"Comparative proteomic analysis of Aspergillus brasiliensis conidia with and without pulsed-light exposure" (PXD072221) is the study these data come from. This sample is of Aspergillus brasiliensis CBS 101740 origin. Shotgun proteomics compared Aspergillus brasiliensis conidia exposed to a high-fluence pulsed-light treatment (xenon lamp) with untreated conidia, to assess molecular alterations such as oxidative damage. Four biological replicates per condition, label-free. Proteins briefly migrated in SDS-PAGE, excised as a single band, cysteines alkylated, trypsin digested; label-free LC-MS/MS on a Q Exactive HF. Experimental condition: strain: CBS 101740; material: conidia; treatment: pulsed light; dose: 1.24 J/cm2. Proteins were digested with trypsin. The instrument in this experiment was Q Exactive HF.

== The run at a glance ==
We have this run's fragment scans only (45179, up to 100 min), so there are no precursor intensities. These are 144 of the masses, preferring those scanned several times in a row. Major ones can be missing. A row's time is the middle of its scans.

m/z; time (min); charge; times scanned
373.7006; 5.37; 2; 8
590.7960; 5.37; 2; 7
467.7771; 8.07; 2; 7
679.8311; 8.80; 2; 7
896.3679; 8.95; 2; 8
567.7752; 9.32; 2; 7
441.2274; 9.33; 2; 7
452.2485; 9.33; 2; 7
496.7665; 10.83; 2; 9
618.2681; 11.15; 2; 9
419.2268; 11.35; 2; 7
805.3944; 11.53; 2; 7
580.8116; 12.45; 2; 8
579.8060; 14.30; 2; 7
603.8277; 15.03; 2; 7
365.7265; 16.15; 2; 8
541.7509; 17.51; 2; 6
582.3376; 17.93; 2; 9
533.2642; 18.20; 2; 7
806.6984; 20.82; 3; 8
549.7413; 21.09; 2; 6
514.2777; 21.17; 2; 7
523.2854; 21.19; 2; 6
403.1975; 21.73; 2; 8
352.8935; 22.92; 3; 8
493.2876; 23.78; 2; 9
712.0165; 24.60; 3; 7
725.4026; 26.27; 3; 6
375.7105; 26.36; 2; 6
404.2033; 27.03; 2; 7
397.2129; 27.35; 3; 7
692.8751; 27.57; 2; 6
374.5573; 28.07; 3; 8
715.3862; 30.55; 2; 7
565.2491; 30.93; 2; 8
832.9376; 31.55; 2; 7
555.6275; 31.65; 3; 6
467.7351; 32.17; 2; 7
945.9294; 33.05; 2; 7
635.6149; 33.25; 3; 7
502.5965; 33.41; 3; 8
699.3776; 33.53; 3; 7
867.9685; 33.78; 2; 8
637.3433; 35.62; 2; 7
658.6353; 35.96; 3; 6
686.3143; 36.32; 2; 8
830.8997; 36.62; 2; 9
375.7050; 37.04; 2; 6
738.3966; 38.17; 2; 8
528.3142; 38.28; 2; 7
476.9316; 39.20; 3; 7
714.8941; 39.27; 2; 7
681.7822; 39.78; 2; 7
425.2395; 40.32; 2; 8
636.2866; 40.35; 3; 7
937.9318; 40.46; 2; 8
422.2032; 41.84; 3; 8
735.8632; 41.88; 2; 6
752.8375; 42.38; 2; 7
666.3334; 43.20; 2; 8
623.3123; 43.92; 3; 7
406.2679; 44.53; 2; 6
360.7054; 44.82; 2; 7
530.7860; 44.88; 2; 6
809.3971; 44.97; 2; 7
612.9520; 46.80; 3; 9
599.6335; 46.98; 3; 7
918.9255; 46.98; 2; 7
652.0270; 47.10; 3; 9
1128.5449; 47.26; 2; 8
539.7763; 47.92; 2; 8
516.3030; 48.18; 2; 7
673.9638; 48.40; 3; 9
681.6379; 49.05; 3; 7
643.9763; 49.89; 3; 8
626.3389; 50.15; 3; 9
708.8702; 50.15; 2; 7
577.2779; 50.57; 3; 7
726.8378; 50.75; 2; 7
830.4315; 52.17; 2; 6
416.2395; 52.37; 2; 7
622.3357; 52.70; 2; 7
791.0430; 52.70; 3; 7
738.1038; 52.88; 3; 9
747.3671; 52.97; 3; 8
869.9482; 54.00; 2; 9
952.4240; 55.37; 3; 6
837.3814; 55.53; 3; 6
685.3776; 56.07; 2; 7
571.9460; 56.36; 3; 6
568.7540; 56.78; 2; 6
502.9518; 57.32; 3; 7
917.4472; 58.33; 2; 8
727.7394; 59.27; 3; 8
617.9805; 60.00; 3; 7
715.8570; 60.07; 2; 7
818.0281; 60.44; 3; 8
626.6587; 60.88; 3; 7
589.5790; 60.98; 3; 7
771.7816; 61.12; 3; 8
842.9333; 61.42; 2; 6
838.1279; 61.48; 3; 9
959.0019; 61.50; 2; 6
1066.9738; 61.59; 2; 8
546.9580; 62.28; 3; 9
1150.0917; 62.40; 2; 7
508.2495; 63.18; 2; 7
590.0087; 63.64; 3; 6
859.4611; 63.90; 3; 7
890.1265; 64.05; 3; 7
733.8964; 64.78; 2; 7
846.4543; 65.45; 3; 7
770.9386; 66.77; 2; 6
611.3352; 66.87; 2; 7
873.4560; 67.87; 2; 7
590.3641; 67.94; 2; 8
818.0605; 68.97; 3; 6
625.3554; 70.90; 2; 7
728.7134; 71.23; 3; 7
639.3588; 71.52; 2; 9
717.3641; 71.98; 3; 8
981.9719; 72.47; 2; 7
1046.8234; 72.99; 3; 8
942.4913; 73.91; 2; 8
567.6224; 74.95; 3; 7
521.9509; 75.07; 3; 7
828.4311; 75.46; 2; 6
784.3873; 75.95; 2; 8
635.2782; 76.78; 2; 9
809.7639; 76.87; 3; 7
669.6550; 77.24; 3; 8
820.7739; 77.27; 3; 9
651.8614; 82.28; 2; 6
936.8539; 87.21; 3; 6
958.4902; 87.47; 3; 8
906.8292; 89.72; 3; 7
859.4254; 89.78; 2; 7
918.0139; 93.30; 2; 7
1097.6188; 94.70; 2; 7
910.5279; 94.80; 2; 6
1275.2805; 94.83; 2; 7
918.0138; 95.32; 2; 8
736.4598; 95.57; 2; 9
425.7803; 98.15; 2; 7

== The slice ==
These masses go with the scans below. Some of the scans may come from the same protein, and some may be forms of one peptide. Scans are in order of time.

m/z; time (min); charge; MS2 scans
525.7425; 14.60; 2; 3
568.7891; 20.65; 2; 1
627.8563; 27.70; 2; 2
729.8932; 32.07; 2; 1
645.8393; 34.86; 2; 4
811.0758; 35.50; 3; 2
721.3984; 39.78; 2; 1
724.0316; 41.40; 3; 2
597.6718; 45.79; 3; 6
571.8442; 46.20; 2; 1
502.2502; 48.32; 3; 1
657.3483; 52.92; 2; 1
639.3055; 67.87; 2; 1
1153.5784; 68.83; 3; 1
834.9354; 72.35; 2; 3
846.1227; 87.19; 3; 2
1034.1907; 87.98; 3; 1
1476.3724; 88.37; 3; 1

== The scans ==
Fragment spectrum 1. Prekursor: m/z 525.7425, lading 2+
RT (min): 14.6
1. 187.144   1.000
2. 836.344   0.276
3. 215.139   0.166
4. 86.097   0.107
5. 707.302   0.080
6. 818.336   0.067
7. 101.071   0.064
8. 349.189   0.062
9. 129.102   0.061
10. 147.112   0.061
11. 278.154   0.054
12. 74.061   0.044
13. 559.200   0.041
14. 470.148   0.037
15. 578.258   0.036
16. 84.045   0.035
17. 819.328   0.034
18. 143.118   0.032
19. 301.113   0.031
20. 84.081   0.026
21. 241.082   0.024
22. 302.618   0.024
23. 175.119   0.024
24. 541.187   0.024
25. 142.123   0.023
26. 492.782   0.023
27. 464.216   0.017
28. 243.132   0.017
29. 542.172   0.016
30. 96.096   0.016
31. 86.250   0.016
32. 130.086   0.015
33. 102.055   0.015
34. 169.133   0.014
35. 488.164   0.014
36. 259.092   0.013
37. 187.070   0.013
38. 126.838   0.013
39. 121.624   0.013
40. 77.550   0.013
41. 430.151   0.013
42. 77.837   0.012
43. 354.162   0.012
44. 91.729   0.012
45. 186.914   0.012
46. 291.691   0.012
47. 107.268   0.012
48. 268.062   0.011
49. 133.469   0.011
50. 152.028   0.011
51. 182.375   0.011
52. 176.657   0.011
Fragment matches:
187.144	a2
836.344	y7
215.139	b2
86.097	imm L/I
707.302	y6
818.336	y7-H2O
349.189	y3
129.102	y1-H2O
147.112	y1
278.154	y2
74.061	a1
578.258	y5
84.045	imm E-H2O
301.113	int. NDA
84.081	imm K-NH3
241.082	int. EE-H2O
464.216	y4
243.132	int. LE
130.086	y1-NH3
102.055	imm E
488.164	int. EEND
259.092	int. EE
187.070	int. DA
Likeliest peptide: TLEENDAMK (prob. 99%)
From: ATP synthase subunit alpha (ASPBRDRAFT_43049, A0A1L9UJ47)

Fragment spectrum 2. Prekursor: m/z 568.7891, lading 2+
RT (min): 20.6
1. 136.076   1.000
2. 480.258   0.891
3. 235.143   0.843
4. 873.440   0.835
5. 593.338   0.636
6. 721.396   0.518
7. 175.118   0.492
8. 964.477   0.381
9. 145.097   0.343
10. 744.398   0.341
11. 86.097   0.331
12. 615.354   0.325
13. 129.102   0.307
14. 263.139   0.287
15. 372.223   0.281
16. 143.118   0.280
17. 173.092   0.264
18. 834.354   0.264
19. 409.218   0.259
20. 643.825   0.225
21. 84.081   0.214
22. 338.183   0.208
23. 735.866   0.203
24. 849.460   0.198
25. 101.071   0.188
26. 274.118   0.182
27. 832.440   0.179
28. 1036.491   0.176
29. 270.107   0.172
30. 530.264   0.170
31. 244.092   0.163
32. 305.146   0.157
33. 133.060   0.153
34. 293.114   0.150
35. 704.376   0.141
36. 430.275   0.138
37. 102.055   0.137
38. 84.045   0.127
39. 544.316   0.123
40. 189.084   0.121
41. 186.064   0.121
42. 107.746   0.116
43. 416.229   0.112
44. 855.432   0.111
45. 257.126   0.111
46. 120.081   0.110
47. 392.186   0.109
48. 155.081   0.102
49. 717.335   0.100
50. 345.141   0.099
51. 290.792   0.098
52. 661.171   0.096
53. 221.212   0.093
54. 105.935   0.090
Fragment matches:
136.076	imm Y
480.258	y4
593.338	y5
721.396	y6
175.118	y1
964.477	y8
145.097	a2
86.097	imm L/I
173.092	b2
409.218	y3
338.183	y2
849.460	y7
101.071	imm Q
270.107	b3-H2O
244.092	int. DQ
704.376	y6-NH3
84.045	imm Q-NH3
257.126	int. QQ
392.186	y3-NH3
155.081	b2-H2O
345.141	int. TDQ
Likeliest peptide: ATDQQIAAYR (prob. 99%)
From: VWFA domain-containing protein (ASPBRDRAFT_178676, A0A1L9UGZ4)

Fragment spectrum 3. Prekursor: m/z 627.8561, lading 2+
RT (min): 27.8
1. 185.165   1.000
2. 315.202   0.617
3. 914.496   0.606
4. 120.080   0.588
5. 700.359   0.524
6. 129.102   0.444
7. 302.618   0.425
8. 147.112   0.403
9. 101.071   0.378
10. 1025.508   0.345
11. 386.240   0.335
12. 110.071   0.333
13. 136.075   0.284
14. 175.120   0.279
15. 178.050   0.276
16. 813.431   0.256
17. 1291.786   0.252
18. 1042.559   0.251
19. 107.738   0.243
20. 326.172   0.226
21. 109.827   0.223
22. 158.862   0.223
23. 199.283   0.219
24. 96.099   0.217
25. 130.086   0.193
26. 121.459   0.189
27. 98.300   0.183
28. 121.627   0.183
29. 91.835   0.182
Fragment matches:
185.165	a2
315.202	y3
914.496	y9
700.359	y7
129.102	y1-H2O
147.112	y1
101.071	imm Q
1025.508	y10-NH3
386.240	y4
813.431	y8
1042.559	y10
130.086	y1-NH3
Likeliest peptide: LVQTLANEAPAK (prob. 99%)
From: VWFA domain-containing protein (ASPBRDRAFT_178676, A0A1L9UGZ4)

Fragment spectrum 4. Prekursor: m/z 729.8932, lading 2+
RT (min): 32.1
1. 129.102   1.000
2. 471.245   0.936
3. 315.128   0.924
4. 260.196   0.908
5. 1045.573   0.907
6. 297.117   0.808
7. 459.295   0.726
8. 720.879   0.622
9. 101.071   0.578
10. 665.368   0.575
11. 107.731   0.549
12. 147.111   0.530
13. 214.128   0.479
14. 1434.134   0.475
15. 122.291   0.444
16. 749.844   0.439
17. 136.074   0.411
Fragment matches:
129.102	y1-H2O
315.128	b3
260.196	y2
1045.573	y9
297.117	b3-H2O
459.295	y4
720.879	parent-H2O++
101.071	imm Q
665.368	y12++
147.111	y1
Likeliest peptide: EGQVSKELEAQLK (prob. 99%)
From: ATP synthase subunit alpha (ASPBRDRAFT_43049, A0A1L9UJ47)

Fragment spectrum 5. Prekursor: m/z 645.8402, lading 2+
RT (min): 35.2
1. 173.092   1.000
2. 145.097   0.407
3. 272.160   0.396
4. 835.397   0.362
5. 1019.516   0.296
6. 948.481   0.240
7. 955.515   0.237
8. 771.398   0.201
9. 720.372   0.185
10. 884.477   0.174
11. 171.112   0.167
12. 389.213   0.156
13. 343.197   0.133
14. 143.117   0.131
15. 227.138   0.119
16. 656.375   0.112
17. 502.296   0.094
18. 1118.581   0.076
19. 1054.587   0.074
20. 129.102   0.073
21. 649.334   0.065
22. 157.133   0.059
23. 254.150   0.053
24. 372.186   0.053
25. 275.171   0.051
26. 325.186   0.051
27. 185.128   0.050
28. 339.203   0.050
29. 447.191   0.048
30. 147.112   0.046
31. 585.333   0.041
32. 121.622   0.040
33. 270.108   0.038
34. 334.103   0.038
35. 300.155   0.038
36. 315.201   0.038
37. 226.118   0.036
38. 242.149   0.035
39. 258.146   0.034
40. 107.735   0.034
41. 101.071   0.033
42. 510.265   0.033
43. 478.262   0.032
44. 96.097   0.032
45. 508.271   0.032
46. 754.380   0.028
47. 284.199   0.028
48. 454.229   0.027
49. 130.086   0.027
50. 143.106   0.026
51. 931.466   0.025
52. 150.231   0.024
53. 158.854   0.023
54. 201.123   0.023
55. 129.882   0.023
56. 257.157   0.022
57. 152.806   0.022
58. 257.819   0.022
Fragment matches:
173.092	b2
145.097	a2
272.160	b3
835.397	y7
1019.516	y9
948.481	y8
955.515	y9-CH4SO
771.398	y7-CH4SO
720.372	y6
884.477	y8-CH4SO
171.112	int. AV
389.213	y3
343.197	b4
143.117	int. AV-CO
656.375	y6-CH4SO
502.296	y4
1118.581	y10
1054.587	y10-CH4SO
129.102	y1-H2O
649.334	y5
157.133	int. AL-CO
254.150	b3-H2O
372.186	y3-NH3
275.171	y2
325.186	b4-H2O
185.128	int. AL
447.191	int. LDAM[Oxidation]
147.112	y1
585.333	y5-CH4SO
334.103	int. DAM[Oxidation]
300.155	int. ALD
315.201	a4
242.149	int. AVA
258.146	y2-NH3
101.071	imm Q
510.265	y9++
478.262	y9-CH4SO++
284.199	int. VAL
130.086	y1-NH3
Likeliest peptide: TAVALDAM[Oxidation]LNQK (prob. 99%)
From: ATP synthase subunit alpha (ASPBRDRAFT_43049, A0A1L9UJ47)

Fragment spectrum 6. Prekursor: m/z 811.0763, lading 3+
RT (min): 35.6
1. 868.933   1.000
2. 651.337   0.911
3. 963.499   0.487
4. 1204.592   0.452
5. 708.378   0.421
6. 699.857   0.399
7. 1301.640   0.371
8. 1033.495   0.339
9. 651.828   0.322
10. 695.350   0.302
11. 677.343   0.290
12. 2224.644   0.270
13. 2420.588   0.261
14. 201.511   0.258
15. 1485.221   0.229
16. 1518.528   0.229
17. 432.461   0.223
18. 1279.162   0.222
Fragment matches:
868.933	y20++
651.337	y15++
963.499	y11
1204.592	y14
708.378	y8
699.857	y16++
1301.640	y15
1033.495	b14
695.350	b10
677.343	b10-H2O
Likeliest peptide: AAGGVGGPGAPPSGPPPSGPASGPPGGAPR (prob. 60%)
From: VWFA domain-containing protein (ASPBRDRAFT_178676, A0A1L9UGZ4), if the peptide is right

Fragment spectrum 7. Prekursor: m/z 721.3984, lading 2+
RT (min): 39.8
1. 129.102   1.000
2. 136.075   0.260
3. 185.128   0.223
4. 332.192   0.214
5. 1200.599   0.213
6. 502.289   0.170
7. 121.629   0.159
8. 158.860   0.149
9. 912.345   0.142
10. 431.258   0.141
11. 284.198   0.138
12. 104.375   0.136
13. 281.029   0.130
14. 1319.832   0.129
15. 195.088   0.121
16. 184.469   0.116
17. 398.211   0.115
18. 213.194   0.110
Fragment matches:
129.102	y1-H2O
136.075	imm Y
332.192	y3
1200.599	y10
502.289	y5
431.258	y4
Likeliest peptide: KLYC[Carbamidomethyl]IYVAVGQK (prob. 90%)
From: ATP synthase subunit alpha (ASPBRDRAFT_43049, A0A1L9UJ47)

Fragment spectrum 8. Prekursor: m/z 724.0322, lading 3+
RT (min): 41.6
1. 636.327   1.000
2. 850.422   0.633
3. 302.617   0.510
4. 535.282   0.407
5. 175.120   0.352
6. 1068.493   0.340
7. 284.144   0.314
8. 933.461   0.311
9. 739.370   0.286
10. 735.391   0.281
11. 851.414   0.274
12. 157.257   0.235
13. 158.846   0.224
Fragment matches:
636.327	y6
850.422	y8
535.282	y5
175.120	y1
1068.493	y10
933.461	y9-CH4SO
735.391	y7
Likeliest peptide: KDYVILGGGQAAM[Oxidation]DVTTTSAR (prob. 90%)
From: Eukaryotic translation initiation factor 3 subunit I (TIF34, A0A1L9UVB5)

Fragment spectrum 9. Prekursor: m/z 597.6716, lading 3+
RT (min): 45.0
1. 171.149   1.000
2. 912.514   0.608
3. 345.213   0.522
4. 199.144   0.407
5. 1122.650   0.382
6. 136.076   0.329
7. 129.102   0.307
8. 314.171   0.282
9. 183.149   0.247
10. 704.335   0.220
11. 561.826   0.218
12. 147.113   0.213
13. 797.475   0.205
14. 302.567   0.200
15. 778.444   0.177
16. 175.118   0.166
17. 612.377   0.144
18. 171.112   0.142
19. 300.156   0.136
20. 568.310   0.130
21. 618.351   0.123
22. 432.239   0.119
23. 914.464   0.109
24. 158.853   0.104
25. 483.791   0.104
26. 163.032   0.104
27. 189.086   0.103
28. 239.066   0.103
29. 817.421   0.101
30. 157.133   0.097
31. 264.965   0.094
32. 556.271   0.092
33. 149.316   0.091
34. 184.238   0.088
Fragment matches:
171.149	a2
912.514	y9
345.213	y3
199.144	b2
1122.650	y11
129.102	y1-H2O
314.171	b3
561.826	y11++
147.113	y1
612.377	y6
171.112	int. LG
300.156	int. DAL
568.310	int. PIDGKG
Likeliest peptide: VVDALGNPIDGKGPIPTK (prob. 90%)
From: ATP synthase subunit alpha (ASPBRDRAFT_43049, A0A1L9UJ47)

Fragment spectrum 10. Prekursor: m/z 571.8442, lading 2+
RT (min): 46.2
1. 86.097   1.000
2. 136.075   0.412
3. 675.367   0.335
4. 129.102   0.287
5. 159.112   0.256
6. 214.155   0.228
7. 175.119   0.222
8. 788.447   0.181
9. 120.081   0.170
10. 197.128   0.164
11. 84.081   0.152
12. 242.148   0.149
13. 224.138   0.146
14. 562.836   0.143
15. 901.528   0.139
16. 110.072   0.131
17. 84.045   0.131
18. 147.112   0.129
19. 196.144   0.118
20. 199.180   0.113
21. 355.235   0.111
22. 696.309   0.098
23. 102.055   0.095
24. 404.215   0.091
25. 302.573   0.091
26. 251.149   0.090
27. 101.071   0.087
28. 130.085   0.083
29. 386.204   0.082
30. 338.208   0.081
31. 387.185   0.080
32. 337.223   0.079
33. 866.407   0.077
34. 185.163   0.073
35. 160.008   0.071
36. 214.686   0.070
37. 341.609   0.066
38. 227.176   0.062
Fragment matches:
86.097	imm L/I
675.367	y6
129.102	y1-H2O
214.155	a2
788.447	y7
84.081	imm K-NH3
242.148	b2
224.138	b2-H2O
562.836	parent-H2O++
901.528	y8
84.045	imm E-H2O
147.112	y1
199.180	int. LL-CO
355.235	b3
102.055	imm E
404.215	y3
101.071	a1
130.085	y1-NH3
386.204	y3-H2O
338.208	b3-NH3
387.185	y3-NH3
337.223	b3-H2O
227.176	int. LL
Likeliest peptide: QLLIGTIQEK (prob. 99%)
From: VWFA domain-containing protein (ASPBRDRAFT_178676, A0A1L9UGZ4)

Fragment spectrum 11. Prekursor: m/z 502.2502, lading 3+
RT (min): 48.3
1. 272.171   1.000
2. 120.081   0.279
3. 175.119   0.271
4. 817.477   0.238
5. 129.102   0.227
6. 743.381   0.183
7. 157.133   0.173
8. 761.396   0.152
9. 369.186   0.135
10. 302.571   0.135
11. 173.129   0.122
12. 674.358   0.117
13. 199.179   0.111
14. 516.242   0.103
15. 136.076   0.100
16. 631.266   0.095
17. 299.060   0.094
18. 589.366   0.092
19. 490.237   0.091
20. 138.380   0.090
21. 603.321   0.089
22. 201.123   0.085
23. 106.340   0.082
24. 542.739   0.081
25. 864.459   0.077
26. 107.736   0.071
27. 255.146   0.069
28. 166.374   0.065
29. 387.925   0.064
Fragment matches:
272.171	y2
120.081	imm F
175.119	y1
743.381	b7-H2O
761.396	b7
369.186	y3-H2O
173.129	int. SL-CO
674.358	b6
516.242	y4
631.266	y5
490.237	b4
603.321	b5
201.123	int. SL
255.146	y2-NH3
Likeliest peptide: ARDFLASLDEDPR (prob. 99%)
From: VWFA domain-containing protein (ASPBRDRAFT_178676, A0A1L9UGZ4)

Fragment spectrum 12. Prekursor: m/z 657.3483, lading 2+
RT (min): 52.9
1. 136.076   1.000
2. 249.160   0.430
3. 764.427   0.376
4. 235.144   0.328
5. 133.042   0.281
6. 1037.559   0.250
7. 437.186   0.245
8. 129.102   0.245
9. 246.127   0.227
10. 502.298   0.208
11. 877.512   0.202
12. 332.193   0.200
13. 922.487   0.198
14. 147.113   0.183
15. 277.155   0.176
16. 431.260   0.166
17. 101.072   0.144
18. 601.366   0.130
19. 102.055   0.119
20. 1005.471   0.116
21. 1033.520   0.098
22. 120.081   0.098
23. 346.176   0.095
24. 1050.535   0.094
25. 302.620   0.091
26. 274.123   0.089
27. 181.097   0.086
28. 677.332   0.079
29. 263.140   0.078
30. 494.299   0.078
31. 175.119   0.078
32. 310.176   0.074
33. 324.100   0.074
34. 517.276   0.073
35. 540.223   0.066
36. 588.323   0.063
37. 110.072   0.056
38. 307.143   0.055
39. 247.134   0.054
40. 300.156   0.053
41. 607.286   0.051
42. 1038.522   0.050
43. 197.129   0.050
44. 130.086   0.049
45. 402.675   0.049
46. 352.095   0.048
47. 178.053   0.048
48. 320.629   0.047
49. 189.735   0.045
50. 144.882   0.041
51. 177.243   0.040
Against scan 7, the neutral mass is about 128.10 Da lighter. The peaks in common include that scan's y3, y4 and y5.
Fragment matches:
136.076	imm Y
249.160	a2
764.427	y7
235.144	int. YV-CO
133.042	imm C(cam)
437.186	b3
129.102	y1-H2O
246.127	int. C[Carbamidomethyl]I-CO
502.298	y5
877.512	y8
332.193	y3
147.113	y1
277.155	b2
431.260	y4
101.072	imm Q
601.366	y6
274.123	int. C[Carbamidomethyl]I
263.140	int. YV
324.100	int. YC[Carbamidomethyl]
130.086	y1-NH3
Likeliest peptide: LYC[Carbamidomethyl]IYVAVGQK (prob. 99%)
From: ATP synthase subunit alpha (ASPBRDRAFT_43049, A0A1L9UJ47)

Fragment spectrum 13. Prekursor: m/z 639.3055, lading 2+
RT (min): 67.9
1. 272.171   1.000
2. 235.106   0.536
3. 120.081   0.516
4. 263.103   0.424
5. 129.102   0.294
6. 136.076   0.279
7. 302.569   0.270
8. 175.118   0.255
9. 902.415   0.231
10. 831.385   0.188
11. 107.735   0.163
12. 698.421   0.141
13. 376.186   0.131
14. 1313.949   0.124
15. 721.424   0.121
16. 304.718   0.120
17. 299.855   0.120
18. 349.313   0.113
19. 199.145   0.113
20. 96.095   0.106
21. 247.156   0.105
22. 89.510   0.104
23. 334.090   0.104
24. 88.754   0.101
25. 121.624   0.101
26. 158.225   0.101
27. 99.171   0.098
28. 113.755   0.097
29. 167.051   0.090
Compared with scan 11, this peptide measures about 227.13 Da lighter. Shared peaks include that scan's y1 and y2. Moved by the same mass: that scan's b4 to 263.103 (b2 here), b5 to 376.186 (b3 here).
Fragment matches:
272.171	y2
235.106	a2
120.081	imm F
263.103	b2
175.118	y1
902.415	y8
831.385	y7
376.186	b3
Likeliest peptide: DFLASLDEDPR (prob. 99%)
From: VWFA domain-containing protein (ASPBRDRAFT_178676, A0A1L9UGZ4)

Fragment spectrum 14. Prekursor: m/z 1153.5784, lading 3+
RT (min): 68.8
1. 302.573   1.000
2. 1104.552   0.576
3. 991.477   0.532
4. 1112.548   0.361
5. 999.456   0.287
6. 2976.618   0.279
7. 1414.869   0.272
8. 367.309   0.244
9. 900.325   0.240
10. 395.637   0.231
Fragment matches:
1104.552	y11
991.477	y10
1112.548	b11
999.456	b10
Likeliest peptide: LGTYNGHQGAIWTVDVSPNTQILATGSADNTVR picked at isotope +2 (prob. 55%)
From: Eukaryotic translation initiation factor 3 subunit I (TIF34, A0A1L9UVB5), if the peptide is right

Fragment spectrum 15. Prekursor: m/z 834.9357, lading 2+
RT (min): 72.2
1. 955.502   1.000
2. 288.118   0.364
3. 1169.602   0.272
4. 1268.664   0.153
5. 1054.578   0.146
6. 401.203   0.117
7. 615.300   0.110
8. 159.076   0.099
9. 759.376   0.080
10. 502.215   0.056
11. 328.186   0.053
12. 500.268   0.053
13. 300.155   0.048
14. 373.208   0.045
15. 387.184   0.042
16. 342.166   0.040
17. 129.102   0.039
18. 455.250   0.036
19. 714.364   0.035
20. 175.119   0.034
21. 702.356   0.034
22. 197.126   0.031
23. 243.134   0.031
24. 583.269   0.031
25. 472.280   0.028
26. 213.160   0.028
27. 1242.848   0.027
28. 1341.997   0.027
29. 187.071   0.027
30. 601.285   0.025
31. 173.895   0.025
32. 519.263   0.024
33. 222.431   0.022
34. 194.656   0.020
Fragment matches:
955.502	y9
288.118	b3
1169.602	y11
1268.664	y12
1054.578	y10
401.203	b4
615.300	b6
159.076	b2
759.376	y7
328.186	int. IVD
500.268	b5
300.155	int. GEI
373.208	a4
714.364	b7
175.119	y1
702.356	y6
197.126	int. VP
243.134	int. EI
213.160	int. IV
187.071	int. GE
Likeliest peptide: TGEIVDVPVGPEMLGR (prob. 99%)
From: ATP synthase subunit alpha (ASPBRDRAFT_43049, A0A1L9UJ47)

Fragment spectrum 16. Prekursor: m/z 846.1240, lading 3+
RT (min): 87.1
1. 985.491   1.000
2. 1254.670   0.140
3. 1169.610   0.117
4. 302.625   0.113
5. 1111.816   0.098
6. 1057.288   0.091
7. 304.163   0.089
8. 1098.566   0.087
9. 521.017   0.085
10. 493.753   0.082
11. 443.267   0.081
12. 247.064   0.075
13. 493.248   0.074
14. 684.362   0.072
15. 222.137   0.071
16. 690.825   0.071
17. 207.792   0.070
Fragment matches:
985.491	y8
1254.670	b12
1169.610	y10
304.163	y2
1098.566	y9
493.753	y8++ isotope
493.248	y8++
684.362	b13++
Likeliest peptide: ASPEDIEKLASLLAIPQN[Deamidated]VLEER (prob. 35%); else ASPEDIEKLASLLAIPQ[Deamidated]NVLEER (prob. 20%)
Same sequence; the site is what is uncertain.
From: Cyanate hydratase (cyn1, A0A1L9U5J5), if the peptide is right

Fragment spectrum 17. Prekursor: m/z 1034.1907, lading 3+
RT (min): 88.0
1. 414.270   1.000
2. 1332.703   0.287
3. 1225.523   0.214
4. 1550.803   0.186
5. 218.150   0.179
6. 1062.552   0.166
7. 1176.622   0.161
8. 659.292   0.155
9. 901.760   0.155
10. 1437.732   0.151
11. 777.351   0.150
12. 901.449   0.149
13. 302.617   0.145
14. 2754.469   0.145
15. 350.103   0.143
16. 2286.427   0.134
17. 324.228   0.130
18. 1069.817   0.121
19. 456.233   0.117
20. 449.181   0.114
Fragment matches:
414.270	y4
1332.703	y13
1225.523	b11
1550.803	y15
218.150	y2
1176.622	y11
777.351	b7
350.103	int. SDM[Oxidation]
324.228	int. PLI
Likeliest peptide: QYSPMAVSDM[Oxidation]VPLIFAGVNGYLDSIPVAK picked at isotope +2 (prob. 70%); else QYSPM[Oxidation]AVSDMVPLIFAGVNGYLDSIPVAK picked at isotope +2 (prob. 20%)
Same sequence; the site is what is uncertain.
From: ATP synthase subunit alpha (ASPBRDRAFT_43049, A0A1L9UJ47)

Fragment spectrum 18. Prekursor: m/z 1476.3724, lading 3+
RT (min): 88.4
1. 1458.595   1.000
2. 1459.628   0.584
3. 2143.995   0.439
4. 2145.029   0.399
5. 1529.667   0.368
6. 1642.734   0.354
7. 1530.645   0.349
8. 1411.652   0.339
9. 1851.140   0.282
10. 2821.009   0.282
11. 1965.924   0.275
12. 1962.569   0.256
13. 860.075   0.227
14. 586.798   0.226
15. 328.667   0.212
Fragment matches:
2143.995	y18
1529.667	y13
1642.734	y14
1411.652	b12
Likeliest peptide: TLEENDAM[Oxidation]KYSIVVAATASEAAPLQYLAPFTGC[Carbamidomethyl]AMGEWFR picked at isotope +2 (prob. 60%)
From: ATP synthase subunit alpha (ASPBRDRAFT_43049, A0A1L9UJ47), if the peptide is right

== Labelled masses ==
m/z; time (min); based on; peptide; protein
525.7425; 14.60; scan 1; TLEENDAMK; ATP synthase subunit alpha (A0A1L9UJ47)
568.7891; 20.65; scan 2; ATDQQIAAYR; VWFA domain-containing protein (A0A1L9UGZ4)
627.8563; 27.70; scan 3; LVQTLANEAPAK; VWFA domain-containing protein (A0A1L9UGZ4)
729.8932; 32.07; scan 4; EGQVSKELEAQLK; ATP synthase subunit alpha (A0A1L9UJ47)
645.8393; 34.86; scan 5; TAVALDAM[Oxidation]LNQK; ATP synthase subunit alpha (A0A1L9UJ47)
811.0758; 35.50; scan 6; AAGGVGGPGAPPSGPPPSGPASGPPGGAPR (uncertain); VWFA domain-containing protein (A0A1L9UGZ4), if the peptide is right
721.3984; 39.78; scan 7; KLYC[Carbamidomethyl]IYVAVGQK; ATP synthase subunit alpha (A0A1L9UJ47)
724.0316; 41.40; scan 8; KDYVILGGGQAAM[Oxidation]DVTTTSAR; TIF34
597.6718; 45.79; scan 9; VVDALGNPIDGKGPIPTK; ATP synthase subunit alpha (A0A1L9UJ47)
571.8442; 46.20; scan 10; QLLIGTIQEK; VWFA domain-containing protein (A0A1L9UGZ4)
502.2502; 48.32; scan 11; ARDFLASLDEDPR; VWFA domain-containing protein (A0A1L9UGZ4)
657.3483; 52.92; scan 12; LYC[Carbamidomethyl]IYVAVGQK; ATP synthase subunit alpha (A0A1L9UJ47)
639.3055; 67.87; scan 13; DFLASLDEDPR; VWFA domain-containing protein (A0A1L9UGZ4)
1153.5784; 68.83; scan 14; LGTYNGHQGAIWTVDVSPNTQILATGSADNTVR picked at isotope +2 (uncertain); TIF34, if the peptide is right
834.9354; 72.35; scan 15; TGEIVDVPVGPEMLGR; ATP synthase subunit alpha (A0A1L9UJ47)
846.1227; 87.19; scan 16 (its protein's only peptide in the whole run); ASPEDIEKLASLLAIPQN[Deamidated]VLEER (only a guess); cyn1, if the peptide is right (rests on one peptide)
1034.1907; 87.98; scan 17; QYSPMAVSDM[Oxidation]VPLIFAGVNGYLDSIPVAK picked at isotope +2 (site uncertain); ATP synthase subunit alpha (A0A1L9UJ47)
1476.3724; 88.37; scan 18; TLEENDAM[Oxidation]KYSIVVAATASEAAPLQYLAPFTGC[Carbamidomethyl]AMGEWFR picked at isotope +2 (uncertain); ATP synthase subunit alpha (A0A1L9UJ47), if the peptide is right

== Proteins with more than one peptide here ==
- Scans 1, 4, 5, 7, 9, 12, 15 and 17: 8 peptides of ATP synthase subunit alpha (ASPBRDRAFT_43049, A0A1L9UJ47). These scans cover residues 48-81, 133-144, 155-166, 176-184, 389-417 and 443-455 of its 467 residues. Scan 18 may belong here too.
- Scans 2, 3, 10, 11 and 13: 5 peptides of VWFA domain-containing protein (ASPBRDRAFT_178676, A0A1L9UGZ4). These scans cover residues 111-130, 144-155 and 335-347 of its 523 residues. Scan 6 may belong here too.